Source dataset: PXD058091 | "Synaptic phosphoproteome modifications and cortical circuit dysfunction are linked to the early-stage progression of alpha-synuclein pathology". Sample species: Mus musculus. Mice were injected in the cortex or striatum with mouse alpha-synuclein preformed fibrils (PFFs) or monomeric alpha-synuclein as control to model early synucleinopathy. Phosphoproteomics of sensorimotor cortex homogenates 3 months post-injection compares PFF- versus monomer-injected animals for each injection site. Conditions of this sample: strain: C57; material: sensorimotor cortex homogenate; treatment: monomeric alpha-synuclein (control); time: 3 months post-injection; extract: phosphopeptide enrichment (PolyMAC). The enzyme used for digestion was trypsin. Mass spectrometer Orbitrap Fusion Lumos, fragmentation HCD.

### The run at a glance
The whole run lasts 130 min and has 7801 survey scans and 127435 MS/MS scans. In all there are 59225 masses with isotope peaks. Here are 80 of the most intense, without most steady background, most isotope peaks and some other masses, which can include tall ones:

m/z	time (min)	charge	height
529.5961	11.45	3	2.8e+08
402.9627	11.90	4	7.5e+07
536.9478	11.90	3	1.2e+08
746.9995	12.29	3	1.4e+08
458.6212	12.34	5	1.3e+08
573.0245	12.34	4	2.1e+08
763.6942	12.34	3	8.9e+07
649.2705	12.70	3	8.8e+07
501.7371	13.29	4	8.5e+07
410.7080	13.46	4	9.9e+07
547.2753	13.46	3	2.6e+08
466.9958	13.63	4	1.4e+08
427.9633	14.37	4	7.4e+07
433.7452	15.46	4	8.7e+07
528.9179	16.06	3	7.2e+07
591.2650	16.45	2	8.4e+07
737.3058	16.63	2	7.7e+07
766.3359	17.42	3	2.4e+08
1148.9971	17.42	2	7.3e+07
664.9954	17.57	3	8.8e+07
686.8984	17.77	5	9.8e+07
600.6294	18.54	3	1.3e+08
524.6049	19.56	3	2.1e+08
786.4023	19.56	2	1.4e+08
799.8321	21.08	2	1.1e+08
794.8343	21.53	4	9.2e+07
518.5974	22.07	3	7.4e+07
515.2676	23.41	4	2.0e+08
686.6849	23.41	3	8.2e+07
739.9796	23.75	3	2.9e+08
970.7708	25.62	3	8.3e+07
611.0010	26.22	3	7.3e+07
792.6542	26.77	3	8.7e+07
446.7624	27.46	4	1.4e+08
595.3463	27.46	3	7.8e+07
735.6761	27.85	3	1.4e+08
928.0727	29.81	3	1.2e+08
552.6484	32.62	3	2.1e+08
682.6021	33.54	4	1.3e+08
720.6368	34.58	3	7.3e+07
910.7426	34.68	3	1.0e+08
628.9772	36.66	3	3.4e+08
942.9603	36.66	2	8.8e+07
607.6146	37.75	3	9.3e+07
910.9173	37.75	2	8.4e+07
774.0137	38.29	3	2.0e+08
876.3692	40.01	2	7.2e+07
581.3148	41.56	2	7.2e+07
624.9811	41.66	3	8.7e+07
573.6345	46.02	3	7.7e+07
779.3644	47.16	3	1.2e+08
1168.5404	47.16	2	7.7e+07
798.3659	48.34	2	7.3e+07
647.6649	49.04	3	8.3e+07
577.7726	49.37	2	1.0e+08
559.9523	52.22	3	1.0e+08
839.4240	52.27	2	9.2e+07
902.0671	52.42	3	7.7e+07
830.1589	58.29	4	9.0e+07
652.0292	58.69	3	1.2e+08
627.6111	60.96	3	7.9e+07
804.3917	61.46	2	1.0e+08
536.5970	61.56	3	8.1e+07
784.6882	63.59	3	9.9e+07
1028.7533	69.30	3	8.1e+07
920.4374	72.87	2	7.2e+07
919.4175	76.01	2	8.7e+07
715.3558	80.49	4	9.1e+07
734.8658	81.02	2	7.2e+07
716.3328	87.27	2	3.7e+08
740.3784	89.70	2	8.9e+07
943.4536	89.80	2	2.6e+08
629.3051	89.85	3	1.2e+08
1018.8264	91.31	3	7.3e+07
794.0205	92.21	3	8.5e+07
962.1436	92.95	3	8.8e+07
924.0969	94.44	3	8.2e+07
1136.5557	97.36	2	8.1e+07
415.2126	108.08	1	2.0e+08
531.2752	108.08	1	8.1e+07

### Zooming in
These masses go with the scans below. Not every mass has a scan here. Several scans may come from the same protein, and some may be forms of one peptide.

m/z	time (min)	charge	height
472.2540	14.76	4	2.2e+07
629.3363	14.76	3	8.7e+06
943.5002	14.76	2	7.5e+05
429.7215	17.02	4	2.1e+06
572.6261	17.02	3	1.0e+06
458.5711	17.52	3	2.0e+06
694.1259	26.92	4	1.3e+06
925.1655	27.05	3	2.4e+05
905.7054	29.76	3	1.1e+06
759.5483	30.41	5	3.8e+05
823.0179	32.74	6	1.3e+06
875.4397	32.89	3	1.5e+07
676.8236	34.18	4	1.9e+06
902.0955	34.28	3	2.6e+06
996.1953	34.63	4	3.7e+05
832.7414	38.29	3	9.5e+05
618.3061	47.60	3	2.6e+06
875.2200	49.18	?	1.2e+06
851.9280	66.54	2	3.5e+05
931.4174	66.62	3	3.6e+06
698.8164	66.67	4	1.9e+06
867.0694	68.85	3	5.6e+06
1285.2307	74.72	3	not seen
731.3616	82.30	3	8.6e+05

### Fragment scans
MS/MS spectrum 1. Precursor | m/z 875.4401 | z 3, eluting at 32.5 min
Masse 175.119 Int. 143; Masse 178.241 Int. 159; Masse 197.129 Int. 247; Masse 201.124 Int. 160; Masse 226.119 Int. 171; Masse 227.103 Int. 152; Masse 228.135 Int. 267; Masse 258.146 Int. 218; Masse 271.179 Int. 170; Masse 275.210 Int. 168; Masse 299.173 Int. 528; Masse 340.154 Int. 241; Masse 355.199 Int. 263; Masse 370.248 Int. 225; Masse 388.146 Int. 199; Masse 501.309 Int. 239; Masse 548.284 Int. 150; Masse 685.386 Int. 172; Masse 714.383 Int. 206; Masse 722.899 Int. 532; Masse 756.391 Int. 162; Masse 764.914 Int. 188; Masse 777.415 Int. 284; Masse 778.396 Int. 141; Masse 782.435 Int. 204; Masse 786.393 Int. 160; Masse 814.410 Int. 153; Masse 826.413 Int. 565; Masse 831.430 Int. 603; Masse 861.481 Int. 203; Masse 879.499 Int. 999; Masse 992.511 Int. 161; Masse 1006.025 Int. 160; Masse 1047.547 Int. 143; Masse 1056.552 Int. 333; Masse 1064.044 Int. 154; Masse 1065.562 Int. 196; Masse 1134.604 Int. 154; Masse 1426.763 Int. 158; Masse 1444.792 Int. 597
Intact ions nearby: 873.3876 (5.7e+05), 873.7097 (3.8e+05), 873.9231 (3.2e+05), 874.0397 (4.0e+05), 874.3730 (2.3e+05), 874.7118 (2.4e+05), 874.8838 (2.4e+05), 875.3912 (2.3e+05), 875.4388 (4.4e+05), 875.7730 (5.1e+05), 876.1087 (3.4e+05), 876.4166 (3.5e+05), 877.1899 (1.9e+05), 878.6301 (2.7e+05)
Assignment: AAVGVTGNDITT[Phospho]PPNKEPPPSPEKK - toss-up, 45%; alternatively AAVGVT[Phospho]GNDITTPPNKEPPPSPEKK - long shot, 30%; alternatively AAVGVTGNDIT[Phospho]TPPNKEPPPSPEKK - long shot, 15%
Same sequence; the site is what is uncertain.
Source protein: Microtubule-associated protein 4 (Map4, P27546)
Fragment matches, taking the likeliest candidate: 275.210 = y2, 501.309 = y4, 685.386 = y6, 879.499 = y8, 1444.792 = y13, 722.899 = y13(2+), 299.173 = b4, 861.481 = y8-H2O, 714.383 = y13-NH3(2+), 271.179 = a4, 228.135 = int AVG, 258.146 = int GVT, 355.199 = int KEP, 388.146 = int TGND

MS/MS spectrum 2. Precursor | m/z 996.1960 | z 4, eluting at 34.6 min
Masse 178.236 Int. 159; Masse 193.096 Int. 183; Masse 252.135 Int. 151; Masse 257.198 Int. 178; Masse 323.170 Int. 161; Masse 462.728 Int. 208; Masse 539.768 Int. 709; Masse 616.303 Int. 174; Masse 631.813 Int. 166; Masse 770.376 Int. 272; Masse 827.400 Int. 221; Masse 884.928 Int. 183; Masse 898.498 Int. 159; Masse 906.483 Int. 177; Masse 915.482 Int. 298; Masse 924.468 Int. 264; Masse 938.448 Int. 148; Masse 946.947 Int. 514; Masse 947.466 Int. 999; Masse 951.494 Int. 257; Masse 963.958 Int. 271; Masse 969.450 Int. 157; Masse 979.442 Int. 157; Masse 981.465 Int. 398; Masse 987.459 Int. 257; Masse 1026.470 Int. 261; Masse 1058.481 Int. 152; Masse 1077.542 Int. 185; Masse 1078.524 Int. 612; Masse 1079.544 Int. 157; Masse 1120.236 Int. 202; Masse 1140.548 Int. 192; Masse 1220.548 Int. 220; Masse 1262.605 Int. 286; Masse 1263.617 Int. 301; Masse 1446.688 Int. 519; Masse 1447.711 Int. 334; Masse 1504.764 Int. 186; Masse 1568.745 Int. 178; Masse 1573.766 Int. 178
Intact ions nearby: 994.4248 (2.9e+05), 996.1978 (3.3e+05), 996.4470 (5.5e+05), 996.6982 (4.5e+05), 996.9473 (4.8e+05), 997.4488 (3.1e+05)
Assignment: [Acetyl]-M[Oxidation]RRDS[Phospho]DMASHIQQPGGHGNPGPAPSPSPGPGPGPGASER - long shot, 25%; alternatively [Acetyl]-M[Oxidation]RRDSDMAS[Phospho]HIQQPGGHGNPGPAPSPSPGPGPGPGASER - long shot, 20%; alternatively [Acetyl]-MRRDS[Phospho]DM[Oxidation]ASHIQQPGGHGNPGPAPSPSPGPGPGPGASER - long shot, 10%; alternatively another sequence or form - toss-up, 45%
Same sequence; the site is what is uncertain.
Source protein: Asc-type amino acid transporter 1 (Slc7a10, P63115), if the peptide is right
Fragment matches, taking the likeliest candidate: 616.303 = y6, 770.376 = y8, 827.400 = y9, 462.728 = y10(2+), 981.465 = y11, 1078.524 = y12, 539.768 = y12(2+), 1262.605 = y14, 631.813 = y14(2+), 1446.688 = y16, 884.928 = y20(2+), 252.135 = int PGP, 323.170 = int PGPA, 1263.617 = y14 iso1

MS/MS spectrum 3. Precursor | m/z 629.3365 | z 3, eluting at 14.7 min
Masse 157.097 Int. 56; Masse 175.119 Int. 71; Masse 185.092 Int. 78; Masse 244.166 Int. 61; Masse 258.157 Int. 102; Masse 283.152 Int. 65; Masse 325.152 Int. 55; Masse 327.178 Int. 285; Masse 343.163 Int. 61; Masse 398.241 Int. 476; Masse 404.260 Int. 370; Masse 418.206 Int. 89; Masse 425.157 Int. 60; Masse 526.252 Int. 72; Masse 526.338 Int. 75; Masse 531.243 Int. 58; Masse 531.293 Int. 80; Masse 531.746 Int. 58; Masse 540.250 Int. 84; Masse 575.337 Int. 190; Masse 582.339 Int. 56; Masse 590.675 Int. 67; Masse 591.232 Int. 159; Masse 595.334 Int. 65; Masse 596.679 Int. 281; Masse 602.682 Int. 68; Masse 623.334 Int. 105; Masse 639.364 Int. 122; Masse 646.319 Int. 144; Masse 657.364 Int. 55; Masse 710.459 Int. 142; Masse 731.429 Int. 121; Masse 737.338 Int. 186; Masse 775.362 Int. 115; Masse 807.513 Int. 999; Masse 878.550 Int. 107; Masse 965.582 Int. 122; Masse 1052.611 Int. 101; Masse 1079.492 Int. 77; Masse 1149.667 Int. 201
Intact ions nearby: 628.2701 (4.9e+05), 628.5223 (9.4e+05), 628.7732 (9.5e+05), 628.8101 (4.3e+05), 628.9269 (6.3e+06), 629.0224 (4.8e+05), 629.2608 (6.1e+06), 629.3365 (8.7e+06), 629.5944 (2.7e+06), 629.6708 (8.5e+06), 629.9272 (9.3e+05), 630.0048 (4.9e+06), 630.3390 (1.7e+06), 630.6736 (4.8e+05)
Assignment: RTS[Phospho]PSKPSSAPALKPGPK - near certain, 98%
Source protein: Microtubule-associated protein 4 (Map4, P27546)
Fragment matches: 244.166 = y2, 398.241 = y4, 526.338 = y5, 710.459 = y7, 807.513 = y8, 404.260 = y8(2+), 878.550 = y9, 965.582 = y10, 1052.611 = y11, 1149.667 = y12, 575.337 = y12(2+), 731.429 = y15(2+), 258.157 = b2, 425.157 = b3, 737.338 = b6, 1079.492 = b10, 540.250 = b10(2+), 327.178 = b3-H3PO4, 591.232 = b5-H2O, 639.364 = b6-H3PO4, 531.243 = b10-H2O(2+), 596.679 = parent-H3PO4(3+), 623.334 = parent-H2O(3+), 157.097 = int PS-CO, 185.092 = int PS, 343.163 = int PSSA, 531.746 = b10-H2O(2+) iso1

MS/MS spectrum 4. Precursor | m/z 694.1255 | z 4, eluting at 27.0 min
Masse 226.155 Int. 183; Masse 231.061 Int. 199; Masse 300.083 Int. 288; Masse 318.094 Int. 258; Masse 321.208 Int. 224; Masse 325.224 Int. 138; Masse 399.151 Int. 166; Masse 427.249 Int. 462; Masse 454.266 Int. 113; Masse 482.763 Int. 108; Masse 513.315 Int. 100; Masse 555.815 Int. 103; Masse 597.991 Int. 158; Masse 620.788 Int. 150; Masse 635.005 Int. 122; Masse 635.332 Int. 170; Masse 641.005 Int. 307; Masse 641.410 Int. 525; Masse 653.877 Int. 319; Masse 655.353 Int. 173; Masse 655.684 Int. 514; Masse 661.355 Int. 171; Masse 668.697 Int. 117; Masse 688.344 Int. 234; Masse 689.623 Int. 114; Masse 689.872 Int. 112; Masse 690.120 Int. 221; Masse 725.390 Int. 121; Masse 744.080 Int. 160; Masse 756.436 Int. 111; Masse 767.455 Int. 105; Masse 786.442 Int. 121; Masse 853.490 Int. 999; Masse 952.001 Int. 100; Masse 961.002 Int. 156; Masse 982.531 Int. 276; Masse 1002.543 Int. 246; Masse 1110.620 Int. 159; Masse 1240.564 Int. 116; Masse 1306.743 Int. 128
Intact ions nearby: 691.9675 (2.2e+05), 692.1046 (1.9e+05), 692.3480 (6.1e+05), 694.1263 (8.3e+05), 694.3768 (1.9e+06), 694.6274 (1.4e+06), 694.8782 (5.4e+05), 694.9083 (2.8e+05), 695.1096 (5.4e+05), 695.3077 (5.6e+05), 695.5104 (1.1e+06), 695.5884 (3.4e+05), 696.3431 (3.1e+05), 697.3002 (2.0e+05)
Assignment: DDSVKPKPEEDVKPVKEPDIRPQK - very likely, 90%
Source protein: BRO1 domain-containing protein BROX (Brox, Q8K2Q7)
Fragment matches: 641.410 = y5, 321.208 = y5(2+), 756.436 = y6, 853.490 = y7, 427.249 = y7(2+), 982.531 = y8, 1110.620 = y9, 555.815 = y9(2+), 1306.743 = y11, 653.877 = y11(2+), 767.455 = y13(2+), 1002.543 = y17(2+), 668.697 = y17(3+), 786.442 = y20(3+), 231.061 = b2, 318.094 = b3, 1240.564 = b11, 620.788 = b11(2+), 597.991 = b16(3+), 961.002 = b17(2+), 641.005 = b17(3+), 482.763 = y8-H2O(2+), 300.083 = b3-H2O, 399.151 = b4-H2O, 952.001 = b17-H2O(2+), 689.623 = parent-H2O(4+), 689.872 = parent-NH3(4+), 226.155 = int KP, 325.224 = int VKP, 454.266 = int PVKE, 690.120 = parent-NH3(4+) iso1

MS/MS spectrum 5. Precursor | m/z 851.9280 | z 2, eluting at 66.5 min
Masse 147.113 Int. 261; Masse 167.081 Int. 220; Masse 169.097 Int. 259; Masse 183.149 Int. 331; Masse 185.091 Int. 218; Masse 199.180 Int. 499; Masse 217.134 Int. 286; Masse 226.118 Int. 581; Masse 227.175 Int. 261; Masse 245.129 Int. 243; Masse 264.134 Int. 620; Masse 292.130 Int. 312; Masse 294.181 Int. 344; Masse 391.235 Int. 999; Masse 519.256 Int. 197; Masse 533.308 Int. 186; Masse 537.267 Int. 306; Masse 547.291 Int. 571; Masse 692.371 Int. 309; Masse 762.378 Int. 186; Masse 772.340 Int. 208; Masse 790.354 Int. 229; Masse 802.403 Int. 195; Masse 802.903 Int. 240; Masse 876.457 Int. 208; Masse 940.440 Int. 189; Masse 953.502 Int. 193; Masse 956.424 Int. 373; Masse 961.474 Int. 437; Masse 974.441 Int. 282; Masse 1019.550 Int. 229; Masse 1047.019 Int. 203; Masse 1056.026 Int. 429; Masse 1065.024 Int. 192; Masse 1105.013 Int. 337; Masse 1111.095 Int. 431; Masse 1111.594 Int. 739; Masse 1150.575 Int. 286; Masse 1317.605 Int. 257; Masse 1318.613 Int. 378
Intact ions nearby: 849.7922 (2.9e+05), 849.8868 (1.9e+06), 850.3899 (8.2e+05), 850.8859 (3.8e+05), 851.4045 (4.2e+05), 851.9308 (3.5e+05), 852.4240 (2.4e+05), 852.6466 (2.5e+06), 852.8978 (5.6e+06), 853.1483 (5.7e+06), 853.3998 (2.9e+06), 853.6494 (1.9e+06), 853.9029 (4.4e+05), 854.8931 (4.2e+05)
Assignment: LLGTPTEEQWPAMTK picked at isotope +1 - long shot, 30%; alternatively LLGTPTEEQ[Deamidated]WPAMTK - long shot, 10%; alternatively another sequence or form - toss-up, 60%
A deamidated peptide is hard to tell from a heavier isotope of the unmodified one.
Source protein: Cyclin-dependent kinase 5 (Cdk5, P49615), if the peptide is right
Fragment matches, taking the likeliest candidate: 147.113 = y1, 547.291 = y5, 1317.605 = y11, 227.175 = b2, 199.180 = a2, 1318.613 = y11 iso1

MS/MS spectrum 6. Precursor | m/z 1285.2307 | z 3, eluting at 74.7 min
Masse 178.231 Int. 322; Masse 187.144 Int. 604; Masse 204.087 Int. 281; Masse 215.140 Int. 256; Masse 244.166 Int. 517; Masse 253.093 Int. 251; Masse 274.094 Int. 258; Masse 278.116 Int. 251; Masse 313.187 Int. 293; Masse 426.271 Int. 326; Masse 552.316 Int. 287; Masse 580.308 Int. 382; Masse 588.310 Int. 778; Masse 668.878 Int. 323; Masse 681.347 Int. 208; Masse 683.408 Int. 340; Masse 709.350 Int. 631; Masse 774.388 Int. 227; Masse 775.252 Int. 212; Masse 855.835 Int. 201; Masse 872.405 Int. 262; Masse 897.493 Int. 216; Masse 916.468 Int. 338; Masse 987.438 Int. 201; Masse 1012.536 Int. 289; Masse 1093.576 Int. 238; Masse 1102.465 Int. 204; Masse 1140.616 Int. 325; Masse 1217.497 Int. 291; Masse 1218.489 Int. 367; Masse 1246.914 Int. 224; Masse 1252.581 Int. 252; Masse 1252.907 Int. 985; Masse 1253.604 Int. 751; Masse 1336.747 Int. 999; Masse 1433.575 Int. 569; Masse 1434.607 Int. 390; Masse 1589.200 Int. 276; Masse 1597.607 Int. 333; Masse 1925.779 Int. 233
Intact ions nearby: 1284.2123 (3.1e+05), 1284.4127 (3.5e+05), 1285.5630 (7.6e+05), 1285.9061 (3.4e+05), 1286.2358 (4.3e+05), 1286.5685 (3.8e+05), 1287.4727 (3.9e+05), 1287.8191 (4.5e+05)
Assignment: TLLDHEYDDDSEYNVDSYNMPVKDVDKELS[Phospho]PK - near certain, 99%
Source protein: Clavesin-2 (Clvs2, Q8BG92)
Fragment matches: 244.166 = y2, 215.140 = b2, 580.308 = b5, 709.350 = b6, 872.405 = b7, 987.438 = b8, 1102.465 = b9, 1217.497 = b10, 1433.575 = b12, 855.835 = b14(2+), 313.187 = y3-H3PO4, 426.271 = y4-H3PO4, 683.408 = y6-H3PO4, 897.493 = y8-H3PO4, 1012.536 = y9-H3PO4, 1140.616 = y10-H3PO4, 1336.747 = y12-H3PO4, 668.878 = y12-H3PO4(2+), 774.388 = y13-H2O(2+), 916.468 = y16-H3PO4(2+), 187.144 = a2, 552.316 = a5, 1252.581 = parent-H3PO4(3+), 253.093 = int DH, 1252.907 = parent-H3PO4(3+) iso1

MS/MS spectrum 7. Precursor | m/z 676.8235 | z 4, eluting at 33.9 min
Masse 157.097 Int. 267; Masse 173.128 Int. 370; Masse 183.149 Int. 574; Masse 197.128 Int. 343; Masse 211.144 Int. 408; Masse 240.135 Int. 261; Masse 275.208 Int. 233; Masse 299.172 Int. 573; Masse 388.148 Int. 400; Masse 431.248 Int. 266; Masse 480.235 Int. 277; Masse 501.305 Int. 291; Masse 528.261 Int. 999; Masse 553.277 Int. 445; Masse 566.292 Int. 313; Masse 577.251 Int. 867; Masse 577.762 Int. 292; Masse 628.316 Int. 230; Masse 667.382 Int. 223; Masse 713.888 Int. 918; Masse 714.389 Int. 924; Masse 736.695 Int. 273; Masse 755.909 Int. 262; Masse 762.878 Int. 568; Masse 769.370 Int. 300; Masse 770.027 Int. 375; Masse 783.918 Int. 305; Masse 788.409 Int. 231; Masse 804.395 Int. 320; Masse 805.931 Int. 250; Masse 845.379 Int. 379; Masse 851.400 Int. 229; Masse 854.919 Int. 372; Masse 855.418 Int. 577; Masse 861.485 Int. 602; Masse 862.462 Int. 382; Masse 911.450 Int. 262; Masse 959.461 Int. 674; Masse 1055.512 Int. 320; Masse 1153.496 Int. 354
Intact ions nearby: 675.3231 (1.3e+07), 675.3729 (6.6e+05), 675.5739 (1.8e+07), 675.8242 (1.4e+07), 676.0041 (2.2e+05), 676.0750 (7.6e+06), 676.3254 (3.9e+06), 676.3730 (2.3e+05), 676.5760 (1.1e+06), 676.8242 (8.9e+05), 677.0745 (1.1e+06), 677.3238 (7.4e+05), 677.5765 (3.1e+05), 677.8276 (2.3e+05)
Assignment: AAVGVTGNDITT[Phospho]PPNKEPPPS[Phospho]PEKK - very likely, 90%
Source protein: Microtubule-associated protein 4 (Map4, P27546)
Fragment matches: 275.208 = y2, 501.305 = y4, 959.461 = y8, 480.235 = y8(2+), 762.878 = y13(2+), 299.172 = b4, 667.382 = y6-H3PO4, 845.379 = y7-NH3, 861.485 = y8-H3PO4, 431.248 = y8-H3PO4(2+), 713.888 = y13-H3PO4(2+), 804.395 = y14-H3PO4(2+), 854.919 = y15-H3PO4(2+), 388.148 = int TGND, 566.292 = int PPNKE, 714.389 = y13-H3PO4(2+) iso1, 855.418 = y15-H3PO4(2+) iso1

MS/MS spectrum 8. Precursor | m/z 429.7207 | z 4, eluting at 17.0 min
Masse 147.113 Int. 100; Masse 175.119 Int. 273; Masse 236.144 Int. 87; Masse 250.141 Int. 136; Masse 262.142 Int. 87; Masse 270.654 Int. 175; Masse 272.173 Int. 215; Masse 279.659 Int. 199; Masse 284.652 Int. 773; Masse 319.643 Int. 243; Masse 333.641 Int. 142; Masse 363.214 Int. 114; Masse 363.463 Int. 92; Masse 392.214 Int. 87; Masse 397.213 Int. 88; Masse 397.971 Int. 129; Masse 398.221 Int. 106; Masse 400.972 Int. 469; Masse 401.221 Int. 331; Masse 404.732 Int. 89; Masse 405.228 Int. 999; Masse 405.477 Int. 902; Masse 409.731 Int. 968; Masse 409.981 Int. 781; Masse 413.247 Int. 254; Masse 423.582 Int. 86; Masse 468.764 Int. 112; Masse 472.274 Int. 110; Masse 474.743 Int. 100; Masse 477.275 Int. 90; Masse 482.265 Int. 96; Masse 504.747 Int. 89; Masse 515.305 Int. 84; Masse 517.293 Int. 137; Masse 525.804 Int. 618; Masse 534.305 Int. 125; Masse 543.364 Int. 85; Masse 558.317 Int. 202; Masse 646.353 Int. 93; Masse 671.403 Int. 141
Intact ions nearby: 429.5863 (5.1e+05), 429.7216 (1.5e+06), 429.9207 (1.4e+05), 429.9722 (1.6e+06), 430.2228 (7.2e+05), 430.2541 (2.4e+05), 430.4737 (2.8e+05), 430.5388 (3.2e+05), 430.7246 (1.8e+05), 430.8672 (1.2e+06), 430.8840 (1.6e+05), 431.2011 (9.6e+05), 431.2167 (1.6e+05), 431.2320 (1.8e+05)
Assignment: GERRS[Phospho]PQHLFRPR - near certain, 99%
Source protein: Adenylate cyclase type 2 (Adcy2, Q80TL1)
Fragment matches: 175.119 = y1, 272.173 = y2, 413.247 = y6(2+), 477.275 = y7(2+), 525.804 = y8(2+), 250.141 = b4(2+), 333.641 = b5(2+), 558.317 = y4-NH3, 279.659 = y4-NH3(2+), 671.403 = y5-NH3, 404.732 = y6-NH3(2+), 468.764 = y7-NH3(2+), 517.293 = y8-NH3(2+), 284.652 = b5-H3PO4(2+), 405.228 = parent-H3PO4(4+), 398.221 = int HLF, 405.477 = parent-H3PO4(4+) iso1

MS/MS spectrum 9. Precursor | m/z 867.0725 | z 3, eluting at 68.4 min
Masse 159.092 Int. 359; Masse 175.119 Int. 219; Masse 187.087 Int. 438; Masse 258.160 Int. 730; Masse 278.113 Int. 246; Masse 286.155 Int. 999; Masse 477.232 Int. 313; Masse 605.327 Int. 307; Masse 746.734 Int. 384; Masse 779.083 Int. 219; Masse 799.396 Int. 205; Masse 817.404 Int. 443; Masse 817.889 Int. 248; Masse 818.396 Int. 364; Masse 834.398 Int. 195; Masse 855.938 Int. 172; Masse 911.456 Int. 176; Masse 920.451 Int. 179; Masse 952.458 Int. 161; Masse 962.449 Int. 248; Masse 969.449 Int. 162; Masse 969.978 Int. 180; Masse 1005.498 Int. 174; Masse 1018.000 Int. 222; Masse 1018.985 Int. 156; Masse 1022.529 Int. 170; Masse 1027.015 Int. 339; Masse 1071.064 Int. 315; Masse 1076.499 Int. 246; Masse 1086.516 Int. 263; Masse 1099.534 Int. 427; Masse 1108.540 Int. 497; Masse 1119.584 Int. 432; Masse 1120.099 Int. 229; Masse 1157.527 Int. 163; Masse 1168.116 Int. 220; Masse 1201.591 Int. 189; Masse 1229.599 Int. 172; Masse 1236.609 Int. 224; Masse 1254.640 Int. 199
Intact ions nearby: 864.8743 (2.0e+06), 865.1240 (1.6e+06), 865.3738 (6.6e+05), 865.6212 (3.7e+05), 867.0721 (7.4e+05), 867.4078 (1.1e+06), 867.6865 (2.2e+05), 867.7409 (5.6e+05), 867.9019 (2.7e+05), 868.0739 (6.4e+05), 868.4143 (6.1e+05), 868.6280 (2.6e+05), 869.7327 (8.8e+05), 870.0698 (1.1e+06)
Assignment: VWYNVENWRPAVTS[Phospho]PDKNSEK - very likely, 95%
Source protein: DmX-like protein 1 (Dmxl1, Q6PNC0)
Fragment matches: 477.232 = y4, 605.327 = y5, 817.404 = y7, 969.449 = y16(2+), 1018.985 = y17(2+), 1157.527 = y19(2+), 286.155 = b2, 799.396 = y7-H2O, 1254.640 = y12-H3PO4, 855.938 = y15-H3PO4(2+), 920.451 = y16-H3PO4(2+), 969.978 = y17-H3PO4(2+), 1027.015 = y18-H3PO4(2+), 1108.540 = y19-H3PO4(2+), 1201.591 = y20-H3PO4(2+), 1229.599 = b9-H2O, 258.160 = a2, 834.398 = parent-H3PO4(3+), 278.113 = int YN, 159.092 = immonium W

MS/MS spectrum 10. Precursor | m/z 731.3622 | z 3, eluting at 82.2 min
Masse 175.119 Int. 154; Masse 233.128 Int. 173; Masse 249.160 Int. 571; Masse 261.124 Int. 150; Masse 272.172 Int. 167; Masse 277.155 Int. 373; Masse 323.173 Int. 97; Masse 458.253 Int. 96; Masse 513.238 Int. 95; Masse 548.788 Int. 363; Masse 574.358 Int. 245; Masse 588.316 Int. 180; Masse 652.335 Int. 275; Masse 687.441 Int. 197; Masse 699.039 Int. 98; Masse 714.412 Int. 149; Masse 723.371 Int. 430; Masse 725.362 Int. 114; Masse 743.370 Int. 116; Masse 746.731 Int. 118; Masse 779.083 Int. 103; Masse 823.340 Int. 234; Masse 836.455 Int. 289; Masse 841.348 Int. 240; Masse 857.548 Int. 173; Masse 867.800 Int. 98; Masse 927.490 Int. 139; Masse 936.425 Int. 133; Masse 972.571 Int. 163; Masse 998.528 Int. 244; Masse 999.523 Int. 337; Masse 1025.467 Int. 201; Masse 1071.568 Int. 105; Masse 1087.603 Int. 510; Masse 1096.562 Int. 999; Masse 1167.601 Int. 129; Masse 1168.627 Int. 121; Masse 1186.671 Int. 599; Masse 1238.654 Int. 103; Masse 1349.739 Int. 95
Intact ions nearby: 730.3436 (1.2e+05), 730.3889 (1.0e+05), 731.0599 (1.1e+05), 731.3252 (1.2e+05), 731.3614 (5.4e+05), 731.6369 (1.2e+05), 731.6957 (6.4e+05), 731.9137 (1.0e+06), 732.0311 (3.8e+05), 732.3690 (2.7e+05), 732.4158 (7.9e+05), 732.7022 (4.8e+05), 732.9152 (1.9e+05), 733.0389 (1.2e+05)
Assignment: RTS[Phospho]SLDTLAAPYLAGHWPR - toss-up, 40%; alternatively RTSS[Phospho]LDTLAAPYLAGHWPR - long shot, 35%; alternatively RT[Phospho]SSLDTLAAPYLAGHWPR - long shot, 20%
Same sequence; the site is what is uncertain.
Source protein: Protein FAM117B (Fam117b, Q3U3E2)
Fragment matches, taking the likeliest candidate: 175.119 = y1, 272.172 = y2, 458.253 = y3, 652.335 = y5, 723.371 = y6, 836.455 = y7, 999.523 = y8, 1096.562 = y9, 548.788 = y9(2+), 1167.601 = y10, 1238.654 = y11, 841.348 = b7, 1025.467 = b9, 513.238 = b9(2+), 743.370 = b7-H3PO4, 823.340 = b7-H2O, 936.425 = b8-H2O, 927.490 = b9-H3PO4, 998.528 = b10-H3PO4, 725.362 = parent-H2O(3+), 233.128 = int PY-CO, 249.160 = int YL-CO, 261.124 = int PY, 277.155 = int YL

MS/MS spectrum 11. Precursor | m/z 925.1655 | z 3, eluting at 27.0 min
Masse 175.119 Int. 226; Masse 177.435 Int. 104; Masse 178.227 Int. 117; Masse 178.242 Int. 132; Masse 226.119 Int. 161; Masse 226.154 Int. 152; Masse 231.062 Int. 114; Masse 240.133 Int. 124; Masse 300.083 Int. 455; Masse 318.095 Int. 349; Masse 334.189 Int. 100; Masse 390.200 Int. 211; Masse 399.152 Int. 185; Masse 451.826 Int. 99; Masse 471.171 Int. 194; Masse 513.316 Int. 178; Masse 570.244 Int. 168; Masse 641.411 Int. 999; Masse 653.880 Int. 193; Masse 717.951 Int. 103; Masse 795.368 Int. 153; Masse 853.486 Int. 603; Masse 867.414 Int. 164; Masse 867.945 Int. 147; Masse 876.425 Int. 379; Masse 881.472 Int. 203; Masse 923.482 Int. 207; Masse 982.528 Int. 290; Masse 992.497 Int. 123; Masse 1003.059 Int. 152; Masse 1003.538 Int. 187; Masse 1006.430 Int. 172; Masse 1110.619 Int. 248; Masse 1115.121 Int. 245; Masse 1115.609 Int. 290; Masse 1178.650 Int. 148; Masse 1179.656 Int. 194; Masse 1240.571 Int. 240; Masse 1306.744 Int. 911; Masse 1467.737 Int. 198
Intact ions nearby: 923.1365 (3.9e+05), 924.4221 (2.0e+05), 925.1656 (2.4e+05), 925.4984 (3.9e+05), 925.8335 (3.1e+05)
The same neutral mass as scan 4, in a different charge state and at about the same time. The peaks in common include scan 4's b3, b11, y5, y7, y8, y9, y11 and y11(2+).
Assignment: DDSVKPKPEEDVKPVKEPDIRPQK - very likely, 90%
Source protein: BRO1 domain-containing protein BROX (Brox, Q8K2Q7)
Fragment matches: 641.411 = y5, 853.486 = y7, 982.528 = y8, 1110.619 = y9, 1306.744 = y11, 653.880 = y11(2+), 1115.121 = y19(2+), 231.062 = b2, 318.095 = b3, 1240.571 = b11, 1467.737 = b13, 300.083 = b3-H2O, 399.152 = b4-H2O, 226.119 = int PQ, 226.154 = int KP, 471.171 = int PEED, 570.244 = int PEEDV

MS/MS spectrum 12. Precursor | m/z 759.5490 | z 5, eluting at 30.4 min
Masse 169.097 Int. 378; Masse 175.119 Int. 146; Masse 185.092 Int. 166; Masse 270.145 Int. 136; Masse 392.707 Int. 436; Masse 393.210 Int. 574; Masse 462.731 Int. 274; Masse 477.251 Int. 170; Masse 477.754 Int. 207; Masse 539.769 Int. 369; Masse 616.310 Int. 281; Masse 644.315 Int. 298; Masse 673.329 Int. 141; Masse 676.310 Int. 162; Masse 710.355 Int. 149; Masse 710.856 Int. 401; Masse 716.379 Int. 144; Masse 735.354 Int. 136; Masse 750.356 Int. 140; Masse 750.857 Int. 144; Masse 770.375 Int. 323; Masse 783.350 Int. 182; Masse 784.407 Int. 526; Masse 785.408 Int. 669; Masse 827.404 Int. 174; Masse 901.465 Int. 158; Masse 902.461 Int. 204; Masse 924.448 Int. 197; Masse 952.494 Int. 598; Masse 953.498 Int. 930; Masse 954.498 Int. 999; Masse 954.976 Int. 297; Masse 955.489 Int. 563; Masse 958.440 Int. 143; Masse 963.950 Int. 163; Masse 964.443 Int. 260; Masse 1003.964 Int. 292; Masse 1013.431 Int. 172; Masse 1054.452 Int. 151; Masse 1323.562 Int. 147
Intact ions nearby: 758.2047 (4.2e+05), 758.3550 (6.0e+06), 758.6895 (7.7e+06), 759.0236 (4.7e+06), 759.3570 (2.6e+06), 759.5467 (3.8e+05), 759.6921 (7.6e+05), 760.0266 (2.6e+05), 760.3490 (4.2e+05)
Assignment: RRDSDMAS[Phospho]HIQQPGGHGNPGPAPSPSPGPGPGPGASER picked at isotope +1 - long shot, 20%; alternatively RRDSDMASHIQQPGGHGNPGPAPS[Phospho]PSPGPGPGPGASER picked at isotope +1 - long shot, 15%; alternatively RRDS[Phospho]DMASHIQQPGGHGNPGPAPSPSPGPGPGPGASER picked at isotope +1 - long shot, 10%; alternatively RRDSDMASHIQQPGGHGNPGPAPSPS[Phospho]PGPGPGPGASER picked at isotope +1 - long shot, 10%; alternatively another sequence or form - toss-up, 45%
Same sequence; the site is what is uncertain.
Source protein: Asc-type amino acid transporter 1 (Slc7a10, P63115), if the peptide is right
Fragment matches, taking the likeliest candidate: 175.119 = y1, 616.310 = y6, 673.329 = y7, 770.375 = y8, 827.404 = y9, 924.448 = y10, 462.731 = y10(2+), 539.769 = y12(2+), 964.443 = y11-NH3, 750.356 = y17-H2O(2+), 750.857 = y17-NH3(2+), 963.950 = b18-H3PO4(2+)

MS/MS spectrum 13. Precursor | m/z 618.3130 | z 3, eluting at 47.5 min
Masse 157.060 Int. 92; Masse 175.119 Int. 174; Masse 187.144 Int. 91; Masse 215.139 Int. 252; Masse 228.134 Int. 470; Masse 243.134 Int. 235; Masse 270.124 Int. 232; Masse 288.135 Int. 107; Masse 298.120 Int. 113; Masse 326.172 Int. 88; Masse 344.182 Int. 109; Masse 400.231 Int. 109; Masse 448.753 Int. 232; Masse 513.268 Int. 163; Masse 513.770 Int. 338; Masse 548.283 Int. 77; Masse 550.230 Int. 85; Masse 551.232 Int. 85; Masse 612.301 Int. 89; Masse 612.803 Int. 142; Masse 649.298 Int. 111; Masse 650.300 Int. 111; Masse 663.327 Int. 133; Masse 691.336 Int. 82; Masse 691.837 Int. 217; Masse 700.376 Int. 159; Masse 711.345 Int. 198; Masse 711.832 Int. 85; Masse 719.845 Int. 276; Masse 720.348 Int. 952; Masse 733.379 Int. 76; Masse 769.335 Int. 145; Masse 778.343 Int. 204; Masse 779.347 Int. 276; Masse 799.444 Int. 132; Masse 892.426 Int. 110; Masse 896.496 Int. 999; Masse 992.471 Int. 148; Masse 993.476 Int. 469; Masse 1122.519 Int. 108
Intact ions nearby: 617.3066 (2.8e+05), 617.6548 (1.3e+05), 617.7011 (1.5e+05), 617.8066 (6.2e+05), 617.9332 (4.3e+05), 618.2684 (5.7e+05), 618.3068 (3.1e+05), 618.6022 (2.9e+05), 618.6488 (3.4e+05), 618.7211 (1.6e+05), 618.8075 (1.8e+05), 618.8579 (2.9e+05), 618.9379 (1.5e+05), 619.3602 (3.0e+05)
Assignment: ASVSALTALS[Phospho]C[Carbamidomethyl]RRAGPR - long shot, 30%; alternatively AS[Phospho]VSALTALSC[Carbamidomethyl]RRAGPR - long shot, 30%; alternatively ASVS[Phospho]ALTALSC[Carbamidomethyl]RRAGPR - long shot, 25%; alternatively ASVSALT[Phospho]ALSC[Carbamidomethyl]RRAGPR - long shot, 5%
Same sequence; the site is what is uncertain.
Source protein: NADH dehydrogenase [ubiquinone] 1 beta subcomplex subunit 5, mitochondrial (Ndufb5, Q9CQH3)
Fragment matches, taking the likeliest candidate: 175.119 = y1, 400.231 = y4, 612.301 = y10(2+), 649.298 = b12(2+)

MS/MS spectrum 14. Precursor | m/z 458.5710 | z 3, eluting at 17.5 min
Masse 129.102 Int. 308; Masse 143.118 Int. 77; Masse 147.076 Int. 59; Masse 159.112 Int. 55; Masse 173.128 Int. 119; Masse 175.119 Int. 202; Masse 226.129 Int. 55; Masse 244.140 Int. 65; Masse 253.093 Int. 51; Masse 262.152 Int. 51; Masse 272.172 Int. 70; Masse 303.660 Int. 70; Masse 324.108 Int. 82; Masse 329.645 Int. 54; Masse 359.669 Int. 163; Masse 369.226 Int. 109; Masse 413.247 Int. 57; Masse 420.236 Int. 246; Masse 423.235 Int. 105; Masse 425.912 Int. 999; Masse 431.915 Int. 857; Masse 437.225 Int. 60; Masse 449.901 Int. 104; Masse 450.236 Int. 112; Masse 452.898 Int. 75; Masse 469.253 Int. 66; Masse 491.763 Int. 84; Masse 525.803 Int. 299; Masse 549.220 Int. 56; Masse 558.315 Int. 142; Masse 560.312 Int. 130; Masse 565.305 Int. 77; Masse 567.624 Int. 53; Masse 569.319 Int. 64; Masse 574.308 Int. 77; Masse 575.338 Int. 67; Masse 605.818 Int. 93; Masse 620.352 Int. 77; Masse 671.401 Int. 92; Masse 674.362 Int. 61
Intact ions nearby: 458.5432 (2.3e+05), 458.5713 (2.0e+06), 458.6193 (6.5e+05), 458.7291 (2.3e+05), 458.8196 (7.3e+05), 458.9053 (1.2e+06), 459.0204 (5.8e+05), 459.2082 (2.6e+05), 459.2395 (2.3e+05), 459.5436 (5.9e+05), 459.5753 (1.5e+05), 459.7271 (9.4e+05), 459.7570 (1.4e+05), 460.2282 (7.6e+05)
Relative to scan 8, the neutral mass is about 342.16 Da lighter. Shared peaks include that scan's y1, y2, y6(2+) and y8(2+).
Assignment: RS[Phospho]PQHLFRPR - near certain, 99%
Source protein: Adenylate cyclase type 2 (Adcy2, Q80TL1)
Fragment matches: 175.119 = y1, 272.172 = y2, 575.338 = y4, 413.247 = y6(2+), 525.803 = y8(2+), 324.108 = b2, 549.220 = b4, 558.315 = y4-NH3, 671.401 = y5-NH3, 560.312 = y9-H3PO4(2+), 226.129 = b2-H3PO4, 425.912 = parent-H3PO4(3+), 452.898 = parent-NH3(3+)

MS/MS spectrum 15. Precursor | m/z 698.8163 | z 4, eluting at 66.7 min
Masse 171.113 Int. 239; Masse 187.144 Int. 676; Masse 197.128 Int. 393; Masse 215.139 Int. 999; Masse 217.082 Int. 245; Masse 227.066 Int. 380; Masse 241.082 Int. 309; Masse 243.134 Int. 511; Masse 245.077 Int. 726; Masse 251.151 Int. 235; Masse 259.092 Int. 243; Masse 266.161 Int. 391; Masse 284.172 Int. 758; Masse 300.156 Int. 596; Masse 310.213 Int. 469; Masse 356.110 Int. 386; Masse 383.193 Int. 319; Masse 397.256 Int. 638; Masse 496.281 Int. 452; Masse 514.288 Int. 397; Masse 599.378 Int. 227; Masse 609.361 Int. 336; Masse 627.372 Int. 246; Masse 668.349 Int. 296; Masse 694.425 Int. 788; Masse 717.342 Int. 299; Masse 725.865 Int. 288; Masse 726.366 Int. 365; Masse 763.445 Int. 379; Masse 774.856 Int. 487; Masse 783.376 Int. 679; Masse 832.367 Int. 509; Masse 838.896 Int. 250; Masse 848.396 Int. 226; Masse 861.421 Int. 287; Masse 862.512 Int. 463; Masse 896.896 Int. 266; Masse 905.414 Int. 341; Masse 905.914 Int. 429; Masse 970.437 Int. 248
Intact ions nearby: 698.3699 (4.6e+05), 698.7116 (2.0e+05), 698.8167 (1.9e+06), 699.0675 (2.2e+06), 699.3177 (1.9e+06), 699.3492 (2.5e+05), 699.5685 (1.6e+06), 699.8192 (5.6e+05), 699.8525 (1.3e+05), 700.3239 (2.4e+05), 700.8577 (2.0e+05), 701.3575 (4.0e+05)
Assignment: LTLEGLEEDEDDDDDKVS[Phospho]PTVLHK - near certain, 99%
Source protein: Glycerophosphocholine phosphodiesterase GPCPD1 (Gpcpd1, Q8C0L9)
Fragment matches: 284.172 = y2, 397.256 = y3, 694.425 = y6, 861.421 = y7, 717.342 = y12(2+), 774.856 = y13(2+), 832.367 = y14(2+), 896.896 = y15(2+), 215.139 = b2, 514.288 = b5, 627.372 = b6, 266.161 = y2-H2O, 763.445 = y7-H3PO4, 862.512 = y8-H3PO4, 668.349 = y12-H3PO4(2+), 725.865 = y13-H3PO4(2+), 783.376 = y14-H3PO4(2+), 905.414 = y16-H3PO4(2+), 197.128 = b2-H2O, 310.213 = b3-H2O, 496.281 = b5-H2O, 609.361 = b6-H2O, 187.144 = a2, 599.378 = a6, 171.113 = int GL, 217.082 = int ED-CO, 227.066 = int ED-H2O, 241.082 = int EE-H2O, 243.134 = int LE, 245.077 = int ED, 251.151 = int LH, 259.092 = int EE, 300.156 = int LEG, 726.366 = y13-H3PO4(2+) iso1, 905.914 = y16-H3PO4(2+) iso1

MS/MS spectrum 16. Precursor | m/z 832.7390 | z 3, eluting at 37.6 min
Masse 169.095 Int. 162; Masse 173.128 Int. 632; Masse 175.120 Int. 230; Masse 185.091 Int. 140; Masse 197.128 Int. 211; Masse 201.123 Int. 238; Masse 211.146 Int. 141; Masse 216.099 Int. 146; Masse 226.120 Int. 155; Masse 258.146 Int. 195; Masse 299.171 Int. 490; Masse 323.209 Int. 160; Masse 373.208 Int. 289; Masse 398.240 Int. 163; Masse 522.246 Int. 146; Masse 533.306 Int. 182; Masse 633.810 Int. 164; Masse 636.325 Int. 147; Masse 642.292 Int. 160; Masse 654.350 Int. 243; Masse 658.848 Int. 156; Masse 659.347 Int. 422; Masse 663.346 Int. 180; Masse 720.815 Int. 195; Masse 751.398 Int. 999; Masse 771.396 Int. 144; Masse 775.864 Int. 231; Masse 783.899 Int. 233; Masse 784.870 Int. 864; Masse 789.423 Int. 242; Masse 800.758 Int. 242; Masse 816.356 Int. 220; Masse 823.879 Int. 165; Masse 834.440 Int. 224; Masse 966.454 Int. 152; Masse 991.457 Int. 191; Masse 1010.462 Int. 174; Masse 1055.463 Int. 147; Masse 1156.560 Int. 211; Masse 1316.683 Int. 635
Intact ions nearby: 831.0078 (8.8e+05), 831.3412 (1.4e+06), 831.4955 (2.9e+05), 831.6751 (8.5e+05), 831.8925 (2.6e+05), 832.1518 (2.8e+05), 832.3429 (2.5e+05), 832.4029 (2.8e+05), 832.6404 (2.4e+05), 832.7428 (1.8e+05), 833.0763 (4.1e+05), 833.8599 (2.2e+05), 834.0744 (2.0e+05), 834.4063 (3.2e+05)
Against scan 7, the neutral mass is about 208.07 Da lighter. Recurring here: that scan's b4. Moved by the same mass, divided by the ion's charge: scan 7's y8 to 751.398 (y7 here), y13(2+) to 658.848 (y12(2+) here).
Assignment: AAVGVTGNDITT[Phospho]PPNKEPPPSPEK - toss-up, 60%; alternatively AAVGVTGNDIT[Phospho]TPPNKEPPPSPEK - long shot, 15%; alternatively AAVGVT[Phospho]GNDITTPPNKEPPPSPEK - long shot, 10%
Same sequence; the site is what is uncertain.
Source protein: Microtubule-associated protein 4 (Map4, P27546)
Fragment matches, taking the likeliest candidate: 373.208 = y3, 654.350 = y6, 751.398 = y7, 1316.683 = y12, 658.848 = y12(2+), 299.171 = b4, 398.240 = b5, 258.146 = y2-H2O, 663.346 = int PPNKEP

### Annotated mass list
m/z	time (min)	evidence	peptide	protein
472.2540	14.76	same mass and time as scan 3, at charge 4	RTS[Phospho]PSKPSSAPALKPGPK	Map4
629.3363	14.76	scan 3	RTS[Phospho]PSKPSSAPALKPGPK	Map4
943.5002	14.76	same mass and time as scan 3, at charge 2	RTS[Phospho]PSKPSSAPALKPGPK	Map4
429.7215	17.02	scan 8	GERRS[Phospho]PQHLFRPR	Adcy2
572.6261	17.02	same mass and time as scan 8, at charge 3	GERRS[Phospho]PQHLFRPR	Adcy2
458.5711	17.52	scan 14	RS[Phospho]PQHLFRPR	Adcy2
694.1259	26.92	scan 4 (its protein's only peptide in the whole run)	DDSVKPKPEEDVKPVKEPDIRPQK	Brox (rests on one peptide)
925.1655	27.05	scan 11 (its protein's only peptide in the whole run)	DDSVKPKPEEDVKPVKEPDIRPQK	Brox (rests on one peptide)
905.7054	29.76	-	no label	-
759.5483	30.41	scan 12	RRDSDMAS[Phospho]HIQQPGGHGNPGPAPSPSPGPGPGPGASER picked at isotope +1 (only a guess)	Slc7a10, if the peptide is right
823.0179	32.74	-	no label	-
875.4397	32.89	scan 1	AAVGVTGNDITT[Phospho]PPNKEPPPSPEKK (site uncertain)	Map4
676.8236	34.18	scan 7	AAVGVTGNDITT[Phospho]PPNKEPPPS[Phospho]PEKK	Map4
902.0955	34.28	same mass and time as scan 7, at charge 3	AAVGVTGNDITT[Phospho]PPNKEPPPS[Phospho]PEKK	Map4
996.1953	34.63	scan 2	[Acetyl]-M[Oxidation]RRDS[Phospho]DMASHIQQPGGHGNPGPAPSPSPGPGPGPGASER (only a guess)	Slc7a10, if the peptide is right
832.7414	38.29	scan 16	AAVGVTGNDITT[Phospho]PPNKEPPPSPEK (site uncertain)	Map4
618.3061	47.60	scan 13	ASVSALTALS[Phospho]C[Carbamidomethyl]RRAGPR (site uncertain)	Ndufb5
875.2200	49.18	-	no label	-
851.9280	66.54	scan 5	LLGTPTEEQWPAMTK picked at isotope +1 (only a guess)	Cdk5, if the peptide is right
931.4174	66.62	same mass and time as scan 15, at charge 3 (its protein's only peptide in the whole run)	LTLEGLEEDEDDDDDKVS[Phospho]PTVLHK	Gpcpd1 (rests on one peptide)
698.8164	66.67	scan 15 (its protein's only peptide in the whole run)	LTLEGLEEDEDDDDDKVS[Phospho]PTVLHK	Gpcpd1 (rests on one peptide)
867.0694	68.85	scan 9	VWYNVENWRPAVTS[Phospho]PDKNSEK	Dmxl1
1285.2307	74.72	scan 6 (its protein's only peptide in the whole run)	TLLDHEYDDDSEYNVDSYNMPVKDVDKELS[Phospho]PK	Clvs2 (rests on one peptide)
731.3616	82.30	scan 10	RTS[Phospho]SLDTLAAPYLAGHWPR (site uncertain)	Fam117b

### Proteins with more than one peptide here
- Scans 1, 3, 7 and 16: 3 peptides of Microtubule-associated protein 4 (Map4, P27546). These scans cover residues 647-671 and 758-775 of its 1125 residues.
- Scans 8 and 14: 2 peptides of Adenylate cyclase type 2 (Adcy2, Q80TL1). These scans cover residues 467-479 of its 1090 residues.